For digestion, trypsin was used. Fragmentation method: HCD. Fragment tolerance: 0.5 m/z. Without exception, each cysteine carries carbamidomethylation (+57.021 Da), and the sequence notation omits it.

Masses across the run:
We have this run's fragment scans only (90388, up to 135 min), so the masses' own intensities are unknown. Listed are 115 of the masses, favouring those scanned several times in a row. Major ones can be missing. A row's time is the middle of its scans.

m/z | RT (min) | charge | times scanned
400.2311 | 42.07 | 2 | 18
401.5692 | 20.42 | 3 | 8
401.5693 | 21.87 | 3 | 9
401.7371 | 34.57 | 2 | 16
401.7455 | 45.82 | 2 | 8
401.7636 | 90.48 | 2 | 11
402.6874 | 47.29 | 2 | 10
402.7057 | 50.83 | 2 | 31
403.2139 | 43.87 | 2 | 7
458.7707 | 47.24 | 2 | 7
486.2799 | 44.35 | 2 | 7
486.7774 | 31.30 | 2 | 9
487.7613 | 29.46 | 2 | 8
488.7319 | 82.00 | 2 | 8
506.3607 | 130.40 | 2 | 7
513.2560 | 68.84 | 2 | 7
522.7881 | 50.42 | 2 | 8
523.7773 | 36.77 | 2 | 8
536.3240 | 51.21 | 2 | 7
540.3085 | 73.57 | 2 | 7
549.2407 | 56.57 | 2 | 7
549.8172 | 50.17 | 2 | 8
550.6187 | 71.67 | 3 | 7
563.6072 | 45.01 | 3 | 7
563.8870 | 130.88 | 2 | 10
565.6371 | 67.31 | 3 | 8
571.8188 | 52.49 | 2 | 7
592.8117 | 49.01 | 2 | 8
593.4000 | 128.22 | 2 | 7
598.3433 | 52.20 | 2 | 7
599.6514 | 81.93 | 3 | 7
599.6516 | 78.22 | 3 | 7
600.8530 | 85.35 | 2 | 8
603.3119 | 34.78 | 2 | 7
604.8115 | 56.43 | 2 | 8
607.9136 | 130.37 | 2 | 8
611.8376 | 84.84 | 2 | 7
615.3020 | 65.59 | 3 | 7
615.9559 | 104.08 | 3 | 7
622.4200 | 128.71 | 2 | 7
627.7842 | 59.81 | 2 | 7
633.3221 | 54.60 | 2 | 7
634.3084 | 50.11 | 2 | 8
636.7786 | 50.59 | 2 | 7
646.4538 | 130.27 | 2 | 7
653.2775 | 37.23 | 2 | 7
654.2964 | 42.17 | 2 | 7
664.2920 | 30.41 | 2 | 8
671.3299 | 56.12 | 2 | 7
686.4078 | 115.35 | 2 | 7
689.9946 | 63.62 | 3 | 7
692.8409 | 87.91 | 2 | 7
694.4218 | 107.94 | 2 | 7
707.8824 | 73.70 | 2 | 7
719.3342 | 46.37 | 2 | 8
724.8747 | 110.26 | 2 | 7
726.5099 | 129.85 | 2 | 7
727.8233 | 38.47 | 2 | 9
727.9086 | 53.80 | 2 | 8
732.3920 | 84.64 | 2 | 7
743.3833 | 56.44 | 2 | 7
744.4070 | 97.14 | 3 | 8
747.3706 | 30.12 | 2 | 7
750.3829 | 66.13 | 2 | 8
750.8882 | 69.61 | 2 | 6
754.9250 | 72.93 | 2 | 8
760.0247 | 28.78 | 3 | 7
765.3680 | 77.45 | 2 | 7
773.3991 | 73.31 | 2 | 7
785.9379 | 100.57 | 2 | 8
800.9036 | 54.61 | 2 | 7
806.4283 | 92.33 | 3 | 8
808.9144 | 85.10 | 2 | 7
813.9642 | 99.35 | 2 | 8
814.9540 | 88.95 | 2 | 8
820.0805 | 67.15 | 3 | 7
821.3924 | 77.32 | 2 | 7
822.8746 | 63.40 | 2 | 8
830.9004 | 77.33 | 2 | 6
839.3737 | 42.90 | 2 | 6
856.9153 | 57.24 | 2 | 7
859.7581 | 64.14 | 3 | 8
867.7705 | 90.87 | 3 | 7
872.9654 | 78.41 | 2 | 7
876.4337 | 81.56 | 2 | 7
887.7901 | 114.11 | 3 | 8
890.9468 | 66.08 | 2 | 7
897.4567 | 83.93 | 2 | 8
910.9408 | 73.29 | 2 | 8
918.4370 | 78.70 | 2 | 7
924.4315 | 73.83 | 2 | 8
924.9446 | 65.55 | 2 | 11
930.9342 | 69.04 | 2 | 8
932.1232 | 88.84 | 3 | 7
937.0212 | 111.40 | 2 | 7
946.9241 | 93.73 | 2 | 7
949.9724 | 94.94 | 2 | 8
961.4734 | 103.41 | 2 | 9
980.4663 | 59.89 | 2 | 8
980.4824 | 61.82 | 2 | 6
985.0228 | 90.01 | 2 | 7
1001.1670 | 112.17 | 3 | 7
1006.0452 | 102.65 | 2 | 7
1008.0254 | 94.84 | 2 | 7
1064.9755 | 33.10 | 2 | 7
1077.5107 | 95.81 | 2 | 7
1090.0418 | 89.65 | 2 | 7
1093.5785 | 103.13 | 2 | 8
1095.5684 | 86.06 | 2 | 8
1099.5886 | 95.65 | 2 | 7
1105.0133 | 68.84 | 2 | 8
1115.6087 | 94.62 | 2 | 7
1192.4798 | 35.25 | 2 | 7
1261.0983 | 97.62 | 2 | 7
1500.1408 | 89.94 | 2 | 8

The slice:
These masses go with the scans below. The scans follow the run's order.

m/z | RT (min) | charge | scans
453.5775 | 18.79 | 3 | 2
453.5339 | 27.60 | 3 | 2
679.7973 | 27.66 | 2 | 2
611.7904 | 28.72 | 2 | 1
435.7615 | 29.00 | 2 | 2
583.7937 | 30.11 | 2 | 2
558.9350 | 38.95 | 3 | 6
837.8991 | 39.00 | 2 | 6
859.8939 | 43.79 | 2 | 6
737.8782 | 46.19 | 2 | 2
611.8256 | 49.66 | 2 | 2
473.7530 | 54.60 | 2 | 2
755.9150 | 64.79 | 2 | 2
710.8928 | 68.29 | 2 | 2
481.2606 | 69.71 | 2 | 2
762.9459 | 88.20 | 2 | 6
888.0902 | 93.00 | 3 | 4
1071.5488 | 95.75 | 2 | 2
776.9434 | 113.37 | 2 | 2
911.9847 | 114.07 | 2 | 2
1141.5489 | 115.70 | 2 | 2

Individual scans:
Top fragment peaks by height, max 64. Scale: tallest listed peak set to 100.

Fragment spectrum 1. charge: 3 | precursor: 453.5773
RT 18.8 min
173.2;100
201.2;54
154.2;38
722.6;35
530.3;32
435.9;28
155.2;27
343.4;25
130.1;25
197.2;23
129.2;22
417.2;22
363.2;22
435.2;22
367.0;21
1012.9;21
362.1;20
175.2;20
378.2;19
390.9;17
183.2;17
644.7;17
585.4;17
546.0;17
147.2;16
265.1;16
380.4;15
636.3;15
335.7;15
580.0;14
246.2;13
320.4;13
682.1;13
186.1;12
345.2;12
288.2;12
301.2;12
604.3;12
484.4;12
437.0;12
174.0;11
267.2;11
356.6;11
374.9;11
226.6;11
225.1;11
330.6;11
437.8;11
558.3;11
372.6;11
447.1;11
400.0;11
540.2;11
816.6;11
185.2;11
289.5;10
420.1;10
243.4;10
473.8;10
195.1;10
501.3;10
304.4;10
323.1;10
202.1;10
Top hit: AEVLSHHGGQPVK [99%]
Explained peaks: 147.2 -> y1, 246.2 -> y2, 343.4 -> y3, 585.4 -> y6, 722.6 -> y7, 473.8 -> y9^2, 530.3 -> y10^2, 580.0 -> y11^2, 644.7 -> y12^2, 201.2 -> b2, 129.2 -> y1-H2O, 183.2 -> b2-H2O, 173.2 -> a2

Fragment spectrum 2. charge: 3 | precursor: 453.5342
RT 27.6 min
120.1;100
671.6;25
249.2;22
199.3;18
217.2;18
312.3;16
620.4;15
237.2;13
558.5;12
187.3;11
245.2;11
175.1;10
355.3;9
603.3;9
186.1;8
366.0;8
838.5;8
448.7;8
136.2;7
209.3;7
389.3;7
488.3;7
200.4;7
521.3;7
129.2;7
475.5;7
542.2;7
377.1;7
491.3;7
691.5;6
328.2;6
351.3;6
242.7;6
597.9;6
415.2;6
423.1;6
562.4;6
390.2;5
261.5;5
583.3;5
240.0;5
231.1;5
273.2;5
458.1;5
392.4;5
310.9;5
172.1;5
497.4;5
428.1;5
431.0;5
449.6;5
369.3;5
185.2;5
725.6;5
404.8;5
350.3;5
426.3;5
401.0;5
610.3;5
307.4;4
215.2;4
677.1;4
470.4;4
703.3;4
Top hit: FEDEFAGNHHR [99%]
Explained peaks: 175.1 -> y1, 312.3 -> y2, 620.4 -> y5, 691.5 -> y6, 838.5 -> y7, 392.4 -> b3, 521.3 -> b4, 603.3 -> y5-NH3, 249.2 -> a2, 120.1 -> F immonium

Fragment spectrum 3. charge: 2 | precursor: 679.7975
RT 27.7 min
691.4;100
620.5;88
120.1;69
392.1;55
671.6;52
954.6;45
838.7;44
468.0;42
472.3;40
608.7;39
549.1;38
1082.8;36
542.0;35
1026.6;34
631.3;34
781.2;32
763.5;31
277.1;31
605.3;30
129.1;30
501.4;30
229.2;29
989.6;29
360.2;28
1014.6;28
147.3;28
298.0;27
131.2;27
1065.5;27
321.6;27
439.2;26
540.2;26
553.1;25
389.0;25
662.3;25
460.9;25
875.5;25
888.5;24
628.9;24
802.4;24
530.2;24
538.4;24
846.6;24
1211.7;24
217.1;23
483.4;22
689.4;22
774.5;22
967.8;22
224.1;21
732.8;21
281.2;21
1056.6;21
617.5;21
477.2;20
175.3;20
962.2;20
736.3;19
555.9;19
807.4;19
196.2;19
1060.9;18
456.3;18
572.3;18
The same neutral mass as scan 2, at another charge and at about the same time. Shared peaks include that scan's b3, y1, y5, y6 and y7.
Top hit: FEDEFAGNHHR [99%]
Explained peaks: 175.3 -> y1, 620.5 -> y5, 691.4 -> y6, 838.7 -> y7, 967.8 -> y8, 1082.8 -> y9, 542.0 -> y9^2, 1211.7 -> y10, 277.1 -> b2, 392.1 -> b3, 1065.5 -> y9-NH3

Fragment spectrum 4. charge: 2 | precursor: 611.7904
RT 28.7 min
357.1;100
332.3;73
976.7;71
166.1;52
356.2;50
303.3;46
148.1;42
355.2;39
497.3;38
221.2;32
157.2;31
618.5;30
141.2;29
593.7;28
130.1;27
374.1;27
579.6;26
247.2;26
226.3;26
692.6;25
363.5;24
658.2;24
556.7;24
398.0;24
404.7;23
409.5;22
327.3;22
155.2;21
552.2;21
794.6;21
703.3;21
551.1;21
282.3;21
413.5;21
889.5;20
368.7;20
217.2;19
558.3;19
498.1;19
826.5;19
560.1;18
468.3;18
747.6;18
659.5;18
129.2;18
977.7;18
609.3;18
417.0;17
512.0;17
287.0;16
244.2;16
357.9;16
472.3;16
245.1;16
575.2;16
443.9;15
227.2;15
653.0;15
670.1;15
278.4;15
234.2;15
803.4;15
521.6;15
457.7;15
Top hit: not identified

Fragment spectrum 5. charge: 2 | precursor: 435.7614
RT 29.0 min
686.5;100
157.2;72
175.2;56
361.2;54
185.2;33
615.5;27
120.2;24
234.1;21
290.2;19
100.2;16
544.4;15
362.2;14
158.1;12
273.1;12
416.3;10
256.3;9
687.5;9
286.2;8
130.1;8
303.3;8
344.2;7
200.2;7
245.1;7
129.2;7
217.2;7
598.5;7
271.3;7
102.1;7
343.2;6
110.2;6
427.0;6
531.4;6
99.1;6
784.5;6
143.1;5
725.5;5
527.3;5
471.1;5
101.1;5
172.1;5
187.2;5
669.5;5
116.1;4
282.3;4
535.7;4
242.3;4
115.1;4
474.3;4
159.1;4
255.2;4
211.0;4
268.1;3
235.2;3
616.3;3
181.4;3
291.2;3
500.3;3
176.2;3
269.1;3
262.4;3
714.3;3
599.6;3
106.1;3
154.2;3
Top hit: AIAAQIQR [99%]
Explained peaks: 175.2 -> y1, 303.3 -> y2, 416.3 -> y3, 544.4 -> y4, 273.1 -> y4^2, 615.5 -> y5, 686.5 -> y6, 185.2 -> b2, 256.3 -> b3, 598.5 -> y5-NH3, 669.5 -> y6-NH3, 157.2 -> a2 or y1-H2O, 599.6 -> y5-NH3 iso1, 616.3 -> y5 iso1, 687.5 -> y6 iso1

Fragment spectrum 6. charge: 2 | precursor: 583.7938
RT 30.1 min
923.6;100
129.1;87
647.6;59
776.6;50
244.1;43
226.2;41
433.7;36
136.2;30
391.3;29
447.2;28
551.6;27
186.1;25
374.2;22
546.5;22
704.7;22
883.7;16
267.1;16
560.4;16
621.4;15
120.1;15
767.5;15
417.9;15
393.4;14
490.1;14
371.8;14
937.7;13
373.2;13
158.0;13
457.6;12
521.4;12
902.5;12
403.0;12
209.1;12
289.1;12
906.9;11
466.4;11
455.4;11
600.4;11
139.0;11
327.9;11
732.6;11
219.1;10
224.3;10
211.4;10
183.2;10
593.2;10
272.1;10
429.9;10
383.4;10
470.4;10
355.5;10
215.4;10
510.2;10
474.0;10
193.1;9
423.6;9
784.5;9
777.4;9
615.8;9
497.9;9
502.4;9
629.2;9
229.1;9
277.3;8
Top hit: DKFETVASGGR [99%]
Explained peaks: 289.1 -> y3, 447.2 -> y5, 224.3 -> y5^2, 546.5 -> y6, 647.6 -> y7, 776.6 -> y8, 923.6 -> y9, 244.1 -> b2, 391.3 -> b3, 621.4 -> b5, 226.2 -> b2-H2O, 373.2 -> b3-H2O, 374.2 -> b3-NH3, 502.4 -> b4-H2O, 120.1 -> F immonium, 777.4 -> y8 iso1

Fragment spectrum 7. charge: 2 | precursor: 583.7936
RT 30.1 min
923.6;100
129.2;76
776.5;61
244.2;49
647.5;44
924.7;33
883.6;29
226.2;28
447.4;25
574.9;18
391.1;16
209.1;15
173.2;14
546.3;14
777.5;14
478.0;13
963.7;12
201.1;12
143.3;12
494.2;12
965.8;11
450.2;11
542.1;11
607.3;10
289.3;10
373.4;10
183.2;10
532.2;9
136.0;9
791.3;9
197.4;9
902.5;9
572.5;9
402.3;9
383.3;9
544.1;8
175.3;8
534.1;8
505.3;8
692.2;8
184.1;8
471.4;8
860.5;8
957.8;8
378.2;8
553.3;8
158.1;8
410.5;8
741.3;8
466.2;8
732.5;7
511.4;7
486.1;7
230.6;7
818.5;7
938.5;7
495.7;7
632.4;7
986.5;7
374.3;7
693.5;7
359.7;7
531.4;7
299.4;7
The same precursor as scan 6 and at about the same time. Recurring here: scan 6's b2, b3, y3, y5, y6, y7, y8 and y9.
Top hit: DKFETVASGGR [99%]
Explained peaks: 175.3 -> y1, 289.3 -> y3, 447.4 -> y5, 546.3 -> y6, 647.5 -> y7, 776.5 -> y8, 923.6 -> y9, 244.2 -> b2, 391.1 -> b3, 791.3 -> b7, 158.1 -> y1-NH3, 226.2 -> b2-H2O, 373.4 -> b3-H2O, 860.5 -> b8-H2O, 574.9 -> p-H2O^2, 777.5 -> y8 iso1, 924.7 -> y9 iso1

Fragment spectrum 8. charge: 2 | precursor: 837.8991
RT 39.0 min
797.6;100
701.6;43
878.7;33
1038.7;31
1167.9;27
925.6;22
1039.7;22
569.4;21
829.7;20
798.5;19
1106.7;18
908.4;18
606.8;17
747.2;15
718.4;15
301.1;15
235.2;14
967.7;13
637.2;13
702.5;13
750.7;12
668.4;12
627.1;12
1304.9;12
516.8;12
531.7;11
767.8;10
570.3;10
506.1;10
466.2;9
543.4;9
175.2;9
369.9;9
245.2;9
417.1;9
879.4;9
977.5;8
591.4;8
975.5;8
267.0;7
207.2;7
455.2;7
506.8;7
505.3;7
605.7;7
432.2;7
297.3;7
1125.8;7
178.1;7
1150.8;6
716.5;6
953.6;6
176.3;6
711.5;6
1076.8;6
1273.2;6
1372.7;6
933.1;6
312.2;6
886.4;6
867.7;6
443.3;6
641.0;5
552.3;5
Top hit: SGEPHELQPMPPAER [99%]
Explained peaks: 175.2 -> y1, 569.4 -> y5, 797.6 -> y7, 925.6 -> y8, 1038.7 -> y9, 1167.9 -> y10, 1304.9 -> y11, 701.6 -> y12^2, 637.2 -> b6, 750.7 -> b7, 878.7 -> b8, 975.5 -> b9, 1106.7 -> b10, 1150.8 -> y10-NH3, 570.3 -> y5 iso1, 798.5 -> y7 iso1, 1039.7 -> y9 iso1

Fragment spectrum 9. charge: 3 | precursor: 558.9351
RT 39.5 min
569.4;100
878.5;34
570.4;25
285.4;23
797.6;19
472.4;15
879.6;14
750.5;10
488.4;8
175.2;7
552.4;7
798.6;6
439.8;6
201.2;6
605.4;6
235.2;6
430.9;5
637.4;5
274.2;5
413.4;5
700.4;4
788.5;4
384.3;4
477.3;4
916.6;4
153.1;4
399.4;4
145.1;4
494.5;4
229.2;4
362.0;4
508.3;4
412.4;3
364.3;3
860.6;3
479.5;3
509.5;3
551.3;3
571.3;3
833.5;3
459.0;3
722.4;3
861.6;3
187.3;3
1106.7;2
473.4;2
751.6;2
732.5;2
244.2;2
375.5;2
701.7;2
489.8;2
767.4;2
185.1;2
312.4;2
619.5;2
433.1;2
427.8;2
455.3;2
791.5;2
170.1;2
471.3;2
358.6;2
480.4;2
Same neutral mass as scan 8, at another charge and at about the same time. Recurring here: scan 8's b6, b7, b8, b10, y1, y5 and y7.
Top hit: SGEPHELQPMPPAER [99%]
Explained peaks: 175.2 -> y1, 472.4 -> y4, 569.4 -> y5, 285.4 -> y5^2, 700.4 -> y6, 797.6 -> y7, 399.4 -> y7^2, 145.1 -> b2, 274.2 -> b3, 508.3 -> b5, 637.4 -> b6, 750.5 -> b7, 878.5 -> b8, 439.8 -> b8^2, 488.4 -> b9^2, 1106.7 -> b10, 552.4 -> y5-NH3, 473.4 -> y4 iso1, 570.4 -> y5 iso1, 751.6 -> b7 iso1, 798.6 -> y7 iso1, 879.6 -> b8 iso1

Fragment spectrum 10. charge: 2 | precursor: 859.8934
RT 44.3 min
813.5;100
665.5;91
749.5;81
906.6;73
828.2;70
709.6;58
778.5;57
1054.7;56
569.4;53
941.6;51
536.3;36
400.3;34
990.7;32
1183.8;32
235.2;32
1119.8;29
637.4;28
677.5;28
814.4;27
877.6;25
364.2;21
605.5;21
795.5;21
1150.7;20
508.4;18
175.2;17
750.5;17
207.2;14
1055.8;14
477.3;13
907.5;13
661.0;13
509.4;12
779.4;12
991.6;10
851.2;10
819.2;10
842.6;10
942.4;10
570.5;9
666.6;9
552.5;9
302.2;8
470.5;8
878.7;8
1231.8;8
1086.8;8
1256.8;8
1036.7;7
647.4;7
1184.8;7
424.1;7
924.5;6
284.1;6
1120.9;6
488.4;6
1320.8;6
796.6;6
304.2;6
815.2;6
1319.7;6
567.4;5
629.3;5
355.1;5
Relative to scan 8, the neutral mass is about 43.99 Da heavier. The peaks in common include that scan's y1 and y5. Moved by the same mass: scan 8's b10 to 1150.7.
Top hit: [Formyl]-SGEPHELQPM[Oxidation]PPAER [75%]
Explained peaks: 175.2 -> y1, 304.2 -> y2, 569.4 -> y5, 813.5 -> y7, 941.6 -> y8, 1054.7 -> y9, 1183.8 -> y10, 1320.8 -> y11, 661.0 -> y11^2, 709.6 -> y12^2, 302.2 -> b3, 536.3 -> b5, 665.5 -> b6, 778.5 -> b7, 906.6 -> b8, 1150.7 -> b10, 552.5 -> y5-NH3, 795.5 -> y7-H2O, 924.5 -> y8-NH3, 1036.7 -> y9-H2O, 284.1 -> b3-H2O, 647.4 -> b6-H2O, 508.4 -> a5, 637.4 -> a6, 851.2 -> p-H2O^2, 570.5 -> y5 iso1, 666.6 -> b6 iso1, 779.4 -> b7 iso1, 814.4 -> y7 iso1, 907.5 -> b8 iso1, 942.4 -> y8 iso1, 1055.8 -> y9 iso1, 1184.8 -> y10 iso1

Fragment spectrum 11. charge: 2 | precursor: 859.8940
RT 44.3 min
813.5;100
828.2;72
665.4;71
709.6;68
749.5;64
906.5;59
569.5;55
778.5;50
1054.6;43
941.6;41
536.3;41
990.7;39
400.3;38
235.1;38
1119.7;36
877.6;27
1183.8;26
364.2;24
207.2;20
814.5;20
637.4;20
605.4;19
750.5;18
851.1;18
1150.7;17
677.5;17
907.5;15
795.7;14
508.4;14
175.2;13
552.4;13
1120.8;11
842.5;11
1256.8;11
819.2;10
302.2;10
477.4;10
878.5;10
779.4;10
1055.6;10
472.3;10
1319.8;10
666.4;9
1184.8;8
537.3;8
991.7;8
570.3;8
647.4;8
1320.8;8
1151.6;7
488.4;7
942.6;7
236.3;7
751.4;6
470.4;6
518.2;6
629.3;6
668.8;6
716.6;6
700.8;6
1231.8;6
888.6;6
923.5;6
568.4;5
Relative to scan 8, the neutral mass is about 43.99 Da heavier. Recurring here: scan 8's y1 and y5. Shifted by that mass: scan 8's b10 to 1150.7.
Top hit: [Formyl]-SGEPHELQPM[Oxidation]PPAER [80%]
Explained peaks: 175.2 -> y1, 472.3 -> y4, 569.5 -> y5, 716.6 -> y6, 813.5 -> y7, 941.6 -> y8, 1054.6 -> y9, 1183.8 -> y10, 709.6 -> y12^2, 302.2 -> b3, 536.3 -> b5, 665.4 -> b6, 778.5 -> b7, 906.5 -> b8, 1150.7 -> b10, 552.4 -> y5-NH3, 923.5 -> y8-H2O, 518.2 -> b5-H2O, 647.4 -> b6-H2O, 888.6 -> b8-H2O, 508.4 -> a5, 637.4 -> a6, 851.1 -> p-H2O^2, 537.3 -> b5 iso1, 570.3 -> y5 iso1, 666.4 -> b6 iso1, 779.4 -> b7 iso1, 814.5 -> y7 iso1, 907.5 -> b8 iso1, 942.6 -> y8 iso1, 1055.6 -> y9 iso1, 1151.6 -> b10 iso1, 1184.8 -> y10 iso1

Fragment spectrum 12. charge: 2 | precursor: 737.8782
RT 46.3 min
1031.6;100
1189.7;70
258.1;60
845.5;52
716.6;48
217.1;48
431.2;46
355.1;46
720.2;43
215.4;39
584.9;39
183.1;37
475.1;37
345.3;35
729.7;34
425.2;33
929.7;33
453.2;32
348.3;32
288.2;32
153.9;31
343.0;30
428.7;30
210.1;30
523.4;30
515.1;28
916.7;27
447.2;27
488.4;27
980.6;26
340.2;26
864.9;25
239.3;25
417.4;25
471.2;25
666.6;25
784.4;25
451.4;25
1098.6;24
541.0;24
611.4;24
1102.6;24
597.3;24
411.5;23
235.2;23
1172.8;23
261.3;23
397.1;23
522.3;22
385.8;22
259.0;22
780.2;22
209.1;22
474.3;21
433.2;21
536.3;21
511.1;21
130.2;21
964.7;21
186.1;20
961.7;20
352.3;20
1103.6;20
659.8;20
Top hit: LATSADAETIAQQR [99%]
Explained peaks: 431.2 -> y3, 716.6 -> y6, 845.5 -> y7, 916.7 -> y8, 1031.6 -> y9, 1102.6 -> y10, 1189.7 -> y11, 597.3 -> y5-H2O, 258.1 -> a3, 345.3 -> a4, 1103.6 -> y10 iso1

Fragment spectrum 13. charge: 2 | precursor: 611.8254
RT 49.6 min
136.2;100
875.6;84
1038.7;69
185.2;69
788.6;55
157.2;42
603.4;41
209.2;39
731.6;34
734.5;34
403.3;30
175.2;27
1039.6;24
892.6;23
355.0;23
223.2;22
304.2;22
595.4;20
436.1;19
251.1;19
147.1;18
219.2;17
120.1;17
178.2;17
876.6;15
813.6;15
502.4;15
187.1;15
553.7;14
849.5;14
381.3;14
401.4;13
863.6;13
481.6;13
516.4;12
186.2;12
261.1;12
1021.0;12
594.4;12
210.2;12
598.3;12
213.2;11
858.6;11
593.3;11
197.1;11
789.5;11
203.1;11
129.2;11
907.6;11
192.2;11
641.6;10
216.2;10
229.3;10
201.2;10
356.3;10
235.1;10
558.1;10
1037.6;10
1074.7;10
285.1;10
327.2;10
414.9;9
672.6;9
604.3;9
Top hit: LAYSGQSIVER [99%]
Explained peaks: 175.2 -> y1, 304.2 -> y2, 403.3 -> y3, 516.4 -> y4, 603.4 -> y5, 731.6 -> y6, 788.6 -> y7, 875.6 -> y8, 1038.7 -> y9, 185.2 -> b2, 858.6 -> y8-NH3, 157.2 -> a2 or y1-H2O, 136.2 -> Y immonium, 604.3 -> y5 iso1, 789.5 -> y7 iso1, 876.6 -> y8 iso1, 1039.6 -> y9 iso1

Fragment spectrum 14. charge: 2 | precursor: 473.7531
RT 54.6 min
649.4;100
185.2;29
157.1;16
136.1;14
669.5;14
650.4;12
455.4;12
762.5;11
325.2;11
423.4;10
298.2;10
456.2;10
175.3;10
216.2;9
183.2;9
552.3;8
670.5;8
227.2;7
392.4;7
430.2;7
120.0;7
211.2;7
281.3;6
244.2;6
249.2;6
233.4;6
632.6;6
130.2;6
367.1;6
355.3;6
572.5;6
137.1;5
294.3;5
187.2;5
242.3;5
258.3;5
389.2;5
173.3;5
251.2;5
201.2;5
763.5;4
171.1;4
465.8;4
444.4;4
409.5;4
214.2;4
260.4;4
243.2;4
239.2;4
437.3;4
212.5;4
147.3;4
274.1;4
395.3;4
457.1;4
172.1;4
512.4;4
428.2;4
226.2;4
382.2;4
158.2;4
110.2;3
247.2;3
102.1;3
Top hit: SPLPEFTR [99%]
Explained peaks: 175.3 -> y1, 423.4 -> y3, 552.3 -> y4, 649.4 -> y5, 325.2 -> y5^2, 762.5 -> y6, 185.2 -> b2, 298.2 -> b3, 395.3 -> b4, 157.1 -> a2 or y1-H2O, 650.4 -> y5 iso1, 763.5 -> y6 iso1

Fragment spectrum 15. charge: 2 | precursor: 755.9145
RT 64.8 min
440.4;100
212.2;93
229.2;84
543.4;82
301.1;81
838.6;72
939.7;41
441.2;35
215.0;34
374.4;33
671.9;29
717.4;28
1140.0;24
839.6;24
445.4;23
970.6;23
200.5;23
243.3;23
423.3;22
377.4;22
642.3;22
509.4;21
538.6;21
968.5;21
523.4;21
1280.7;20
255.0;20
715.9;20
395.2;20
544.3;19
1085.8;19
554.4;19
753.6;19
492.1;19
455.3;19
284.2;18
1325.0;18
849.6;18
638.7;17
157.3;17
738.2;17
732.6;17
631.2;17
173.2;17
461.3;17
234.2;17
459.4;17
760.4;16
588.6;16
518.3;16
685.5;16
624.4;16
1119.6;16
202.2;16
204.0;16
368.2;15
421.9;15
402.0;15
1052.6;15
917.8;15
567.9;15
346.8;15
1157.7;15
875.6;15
Top hit: SVGAGSLTPVVPVGDR [98%]
Explained peaks: 543.4 -> y5, 642.3 -> y6, 838.6 -> y8, 939.7 -> y9, 1052.6 -> y10, 1325.0 -> y14, 459.4 -> b6, 968.5 -> b11, 157.3 -> y1-H2O, 624.4 -> y6-H2O, 554.4 -> b7-H2O, 544.3 -> y5 iso1, 839.6 -> y8 iso1

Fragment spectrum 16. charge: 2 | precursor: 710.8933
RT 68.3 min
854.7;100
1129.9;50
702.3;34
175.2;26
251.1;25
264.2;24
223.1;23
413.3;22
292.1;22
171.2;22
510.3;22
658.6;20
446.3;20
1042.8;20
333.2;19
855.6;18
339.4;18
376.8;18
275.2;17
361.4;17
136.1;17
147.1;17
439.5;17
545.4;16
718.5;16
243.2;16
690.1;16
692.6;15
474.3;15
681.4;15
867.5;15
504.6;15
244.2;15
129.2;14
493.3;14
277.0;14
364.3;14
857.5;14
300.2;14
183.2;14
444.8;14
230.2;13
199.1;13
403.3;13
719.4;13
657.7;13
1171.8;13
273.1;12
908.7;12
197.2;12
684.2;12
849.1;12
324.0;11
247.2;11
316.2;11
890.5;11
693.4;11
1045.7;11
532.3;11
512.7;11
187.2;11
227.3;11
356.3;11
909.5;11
Top hit: QYSSTPVLVLSAR [98%]
Explained peaks: 175.2 -> y1, 333.2 -> y3, 446.3 -> y4, 545.4 -> y5, 658.6 -> y6, 854.7 -> y8, 1042.8 -> y10, 1129.9 -> y11, 292.1 -> b2, 316.2 -> y3-NH3, 275.2 -> b2-NH3, 264.2 -> a2, 702.3 -> p-H2O^2, 136.1 -> Y immonium, 855.6 -> y8 iso1

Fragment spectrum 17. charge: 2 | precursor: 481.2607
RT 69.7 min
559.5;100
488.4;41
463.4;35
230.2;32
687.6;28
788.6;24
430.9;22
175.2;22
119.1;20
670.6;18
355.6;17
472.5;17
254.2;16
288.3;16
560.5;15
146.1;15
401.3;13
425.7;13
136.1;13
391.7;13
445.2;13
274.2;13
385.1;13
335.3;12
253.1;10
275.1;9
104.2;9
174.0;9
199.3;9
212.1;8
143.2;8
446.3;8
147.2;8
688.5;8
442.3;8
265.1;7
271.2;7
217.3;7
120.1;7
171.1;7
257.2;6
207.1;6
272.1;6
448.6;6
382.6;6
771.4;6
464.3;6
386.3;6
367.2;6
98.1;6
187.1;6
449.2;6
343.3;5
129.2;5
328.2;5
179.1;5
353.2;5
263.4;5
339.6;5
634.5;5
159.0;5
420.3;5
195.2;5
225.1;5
Top hit: [Acetyl]-MTQASLIR [99%]
Explained peaks: 175.2 -> y1, 288.3 -> y2, 401.3 -> y3, 488.4 -> y4, 559.5 -> y5, 687.6 -> y6, 788.6 -> y7, 174.0 -> b1, 257.2 -> b2-H2O, 146.1 -> a1, 472.5 -> p-H2O^2, 104.2 -> M immonium, 560.5 -> y5 iso1, 688.5 -> y6 iso1

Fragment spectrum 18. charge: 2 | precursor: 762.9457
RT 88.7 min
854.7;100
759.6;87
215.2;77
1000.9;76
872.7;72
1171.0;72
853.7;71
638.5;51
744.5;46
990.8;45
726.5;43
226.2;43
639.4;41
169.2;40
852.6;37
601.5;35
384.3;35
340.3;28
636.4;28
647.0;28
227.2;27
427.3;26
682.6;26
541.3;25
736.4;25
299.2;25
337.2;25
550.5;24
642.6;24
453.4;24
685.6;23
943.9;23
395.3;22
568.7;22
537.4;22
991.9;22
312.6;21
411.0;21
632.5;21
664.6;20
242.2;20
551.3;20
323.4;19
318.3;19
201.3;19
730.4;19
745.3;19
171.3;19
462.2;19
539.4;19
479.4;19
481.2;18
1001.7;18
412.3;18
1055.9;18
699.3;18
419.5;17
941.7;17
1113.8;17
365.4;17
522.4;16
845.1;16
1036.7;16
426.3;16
Top hit: GLALGLGALGTGVAQAR [99%]
Explained peaks: 601.5 -> y6, 759.6 -> y8, 872.7 -> y9, 1000.9 -> y11, 1113.8 -> y12, 1171.0 -> y13, 642.6 -> y14^2, 171.3 -> b2, 412.3 -> b5

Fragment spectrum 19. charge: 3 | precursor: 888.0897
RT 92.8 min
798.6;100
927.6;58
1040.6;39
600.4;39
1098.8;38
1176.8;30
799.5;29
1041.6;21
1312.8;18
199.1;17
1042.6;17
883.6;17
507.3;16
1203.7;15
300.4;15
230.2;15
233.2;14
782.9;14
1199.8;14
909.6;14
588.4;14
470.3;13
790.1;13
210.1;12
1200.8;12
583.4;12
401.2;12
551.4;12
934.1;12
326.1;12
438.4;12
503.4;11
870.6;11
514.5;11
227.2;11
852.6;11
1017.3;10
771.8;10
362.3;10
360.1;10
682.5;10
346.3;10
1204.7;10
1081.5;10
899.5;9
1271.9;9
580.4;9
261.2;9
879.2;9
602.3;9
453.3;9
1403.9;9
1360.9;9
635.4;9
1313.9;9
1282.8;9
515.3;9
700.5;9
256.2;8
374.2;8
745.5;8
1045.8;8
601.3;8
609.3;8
Top hit: ADLTHAGNFLYM[Oxidation]LTGNEPTPEQAR [99%]
Explained peaks: 374.2 -> y3, 503.4 -> y4, 600.4 -> y5, 798.6 -> y7, 1098.8 -> y10, 1199.8 -> y11, 1312.8 -> y12, 300.4 -> b3, 401.2 -> b4, 609.3 -> b6, 1040.6 -> b10, 1203.7 -> b11, 602.3 -> b11^2, 583.4 -> y5-NH3, 899.5 -> a9, 909.6 -> b9-H2O or y8-H2O, 927.6 -> y8 or b9, 601.3 -> y5 iso1, 799.5 -> y7 iso1, 1200.8 -> y11 iso1, 1204.7 -> b11 iso1, 1313.9 -> y12 iso1

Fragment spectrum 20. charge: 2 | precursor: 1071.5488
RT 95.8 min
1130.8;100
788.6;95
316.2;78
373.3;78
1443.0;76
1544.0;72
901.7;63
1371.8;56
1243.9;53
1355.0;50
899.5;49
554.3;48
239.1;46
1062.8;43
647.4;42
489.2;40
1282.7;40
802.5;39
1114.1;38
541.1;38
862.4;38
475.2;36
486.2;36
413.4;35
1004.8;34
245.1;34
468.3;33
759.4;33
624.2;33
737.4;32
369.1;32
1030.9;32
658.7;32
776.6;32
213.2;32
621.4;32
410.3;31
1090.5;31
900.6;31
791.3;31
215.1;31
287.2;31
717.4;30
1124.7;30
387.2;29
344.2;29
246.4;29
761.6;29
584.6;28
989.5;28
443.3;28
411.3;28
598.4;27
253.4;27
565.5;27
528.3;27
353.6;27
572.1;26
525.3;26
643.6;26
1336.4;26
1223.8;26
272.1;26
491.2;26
Top hit: AVDEALTAQLTQLAQTDPEK [99%]
Explained peaks: 373.3 -> y3, 717.4 -> y6, 788.6 -> y7, 901.7 -> y8, 1130.8 -> y10, 1243.9 -> y11, 1371.8 -> y12, 1443.0 -> y13, 1544.0 -> y14, 486.2 -> b5, 899.5 -> b9, 1355.0 -> b13, 1223.8 -> b12-H2O, 387.2 -> a4, 1062.8 -> p-H2O^2, 900.6 -> b9 iso1

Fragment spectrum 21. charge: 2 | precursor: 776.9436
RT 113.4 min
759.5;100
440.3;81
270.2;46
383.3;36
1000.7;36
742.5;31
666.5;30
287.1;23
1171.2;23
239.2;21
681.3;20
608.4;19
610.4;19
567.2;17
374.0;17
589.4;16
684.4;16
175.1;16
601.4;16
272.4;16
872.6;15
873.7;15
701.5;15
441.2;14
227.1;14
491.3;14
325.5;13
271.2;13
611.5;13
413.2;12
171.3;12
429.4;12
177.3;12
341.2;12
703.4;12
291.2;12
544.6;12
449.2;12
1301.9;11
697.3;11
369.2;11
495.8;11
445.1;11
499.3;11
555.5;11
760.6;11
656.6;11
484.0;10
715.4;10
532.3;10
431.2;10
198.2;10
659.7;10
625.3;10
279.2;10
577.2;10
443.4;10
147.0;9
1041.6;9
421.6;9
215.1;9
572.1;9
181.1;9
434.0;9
Compared with scan 18, the neutral mass is about 28.00 Da heavier. Shared peaks include that scan's y6, y8, y9 and y11. Moved by the same mass: that scan's b5 to 440.3.
Top hit: [Formyl]-GLALGLGALGTGVAQAR [90%]
Explained peaks: 175.1 -> y1, 374.0 -> y3, 445.1 -> y4, 544.6 -> y5, 601.4 -> y6, 759.5 -> y8, 872.6 -> y9, 1000.7 -> y11, 270.2 -> b3, 383.3 -> b4, 440.3 -> b5, 610.4 -> b7, 681.3 -> b8, 684.4 -> y7-H2O, 742.5 -> y8-NH3, 181.1 -> b2-H2O, 171.3 -> a2, 441.2 -> b5 iso1, 760.6 -> y8 iso1

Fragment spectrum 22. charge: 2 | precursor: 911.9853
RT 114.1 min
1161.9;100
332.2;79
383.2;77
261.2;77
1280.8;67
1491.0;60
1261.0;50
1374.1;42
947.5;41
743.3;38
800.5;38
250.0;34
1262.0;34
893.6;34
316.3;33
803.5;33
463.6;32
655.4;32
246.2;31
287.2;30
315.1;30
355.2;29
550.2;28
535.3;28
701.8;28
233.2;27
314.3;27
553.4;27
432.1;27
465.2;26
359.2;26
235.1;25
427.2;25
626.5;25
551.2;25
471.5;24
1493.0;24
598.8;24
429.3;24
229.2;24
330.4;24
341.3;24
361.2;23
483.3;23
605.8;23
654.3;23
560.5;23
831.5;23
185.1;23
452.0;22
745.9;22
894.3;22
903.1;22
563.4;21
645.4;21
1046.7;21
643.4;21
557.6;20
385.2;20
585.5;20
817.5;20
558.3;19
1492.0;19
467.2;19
Top hit: SM[Oxidation]GSALVDVFDAGVVLVK [99%]
Explained peaks: 246.2 -> y2, 359.2 -> y3, 557.6 -> y5, 800.5 -> y8, 947.5 -> y9, 1046.7 -> y10, 1161.9 -> y11, 1261.0 -> y12, 1374.1 -> y13, 235.1 -> b2, 563.4 -> b6, 229.2 -> y2-NH3, 341.3 -> y3-H2O, 361.2 -> b4-H2O, 432.1 -> b5-H2O, 535.3 -> a6, 903.1 -> p-H2O^2, 1262.0 -> y12 iso1

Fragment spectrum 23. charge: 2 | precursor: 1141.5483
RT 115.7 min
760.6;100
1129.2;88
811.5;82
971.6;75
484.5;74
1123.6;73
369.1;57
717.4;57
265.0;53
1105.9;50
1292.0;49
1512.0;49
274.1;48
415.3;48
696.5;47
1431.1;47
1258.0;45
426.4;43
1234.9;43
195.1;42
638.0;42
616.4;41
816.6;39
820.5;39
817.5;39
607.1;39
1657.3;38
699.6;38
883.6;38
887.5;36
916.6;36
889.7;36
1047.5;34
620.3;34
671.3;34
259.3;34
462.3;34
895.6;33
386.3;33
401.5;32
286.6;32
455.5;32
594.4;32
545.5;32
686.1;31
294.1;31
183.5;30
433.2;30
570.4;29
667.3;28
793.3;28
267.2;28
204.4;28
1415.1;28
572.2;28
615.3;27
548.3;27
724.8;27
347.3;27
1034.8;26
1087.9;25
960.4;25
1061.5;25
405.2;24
Top hit: [Gln->pyro-Glu]-QEQQEQEAAELQAVTAIAEGR [90%]
Explained peaks: 545.5 -> y5, 616.4 -> y6, 717.4 -> y7, 816.6 -> y8, 887.5 -> y9, 1258.0 -> y12, 369.1 -> b3, 883.6 -> b7

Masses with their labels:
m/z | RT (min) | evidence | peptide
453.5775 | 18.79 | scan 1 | AEVLSHHGGQPVK
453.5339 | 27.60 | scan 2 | FEDEFAGNHHR
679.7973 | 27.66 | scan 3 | FEDEFAGNHHR
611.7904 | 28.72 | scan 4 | unassigned
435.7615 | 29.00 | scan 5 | AIAAQIQR
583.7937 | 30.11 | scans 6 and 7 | DKFETVASGGR
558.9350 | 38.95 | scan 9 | SGEPHELQPMPPAER
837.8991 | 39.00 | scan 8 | SGEPHELQPMPPAER
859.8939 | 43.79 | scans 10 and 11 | [Formyl]-SGEPHELQPM[Oxidation]PPAER (uncertain)
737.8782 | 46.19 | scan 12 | LATSADAETIAQQR
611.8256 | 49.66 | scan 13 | LAYSGQSIVER
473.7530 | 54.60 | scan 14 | SPLPEFTR
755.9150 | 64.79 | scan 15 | SVGAGSLTPVVPVGDR
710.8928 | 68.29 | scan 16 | QYSSTPVLVLSAR
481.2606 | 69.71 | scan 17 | [Acetyl]-MTQASLIR
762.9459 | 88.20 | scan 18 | GLALGLGALGTGVAQAR
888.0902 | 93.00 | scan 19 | ADLTHAGNFLYM[Oxidation]LTGNEPTPEQAR
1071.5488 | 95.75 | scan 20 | AVDEALTAQLTQLAQTDPEK
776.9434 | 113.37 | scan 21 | [Formyl]-GLALGLGALGTGVAQAR
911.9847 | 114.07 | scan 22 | SM[Oxidation]GSALVDVFDAGVVLVK
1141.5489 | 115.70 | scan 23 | [Gln->pyro-Glu]-QEQQEQEAAELQAVTAIAEGR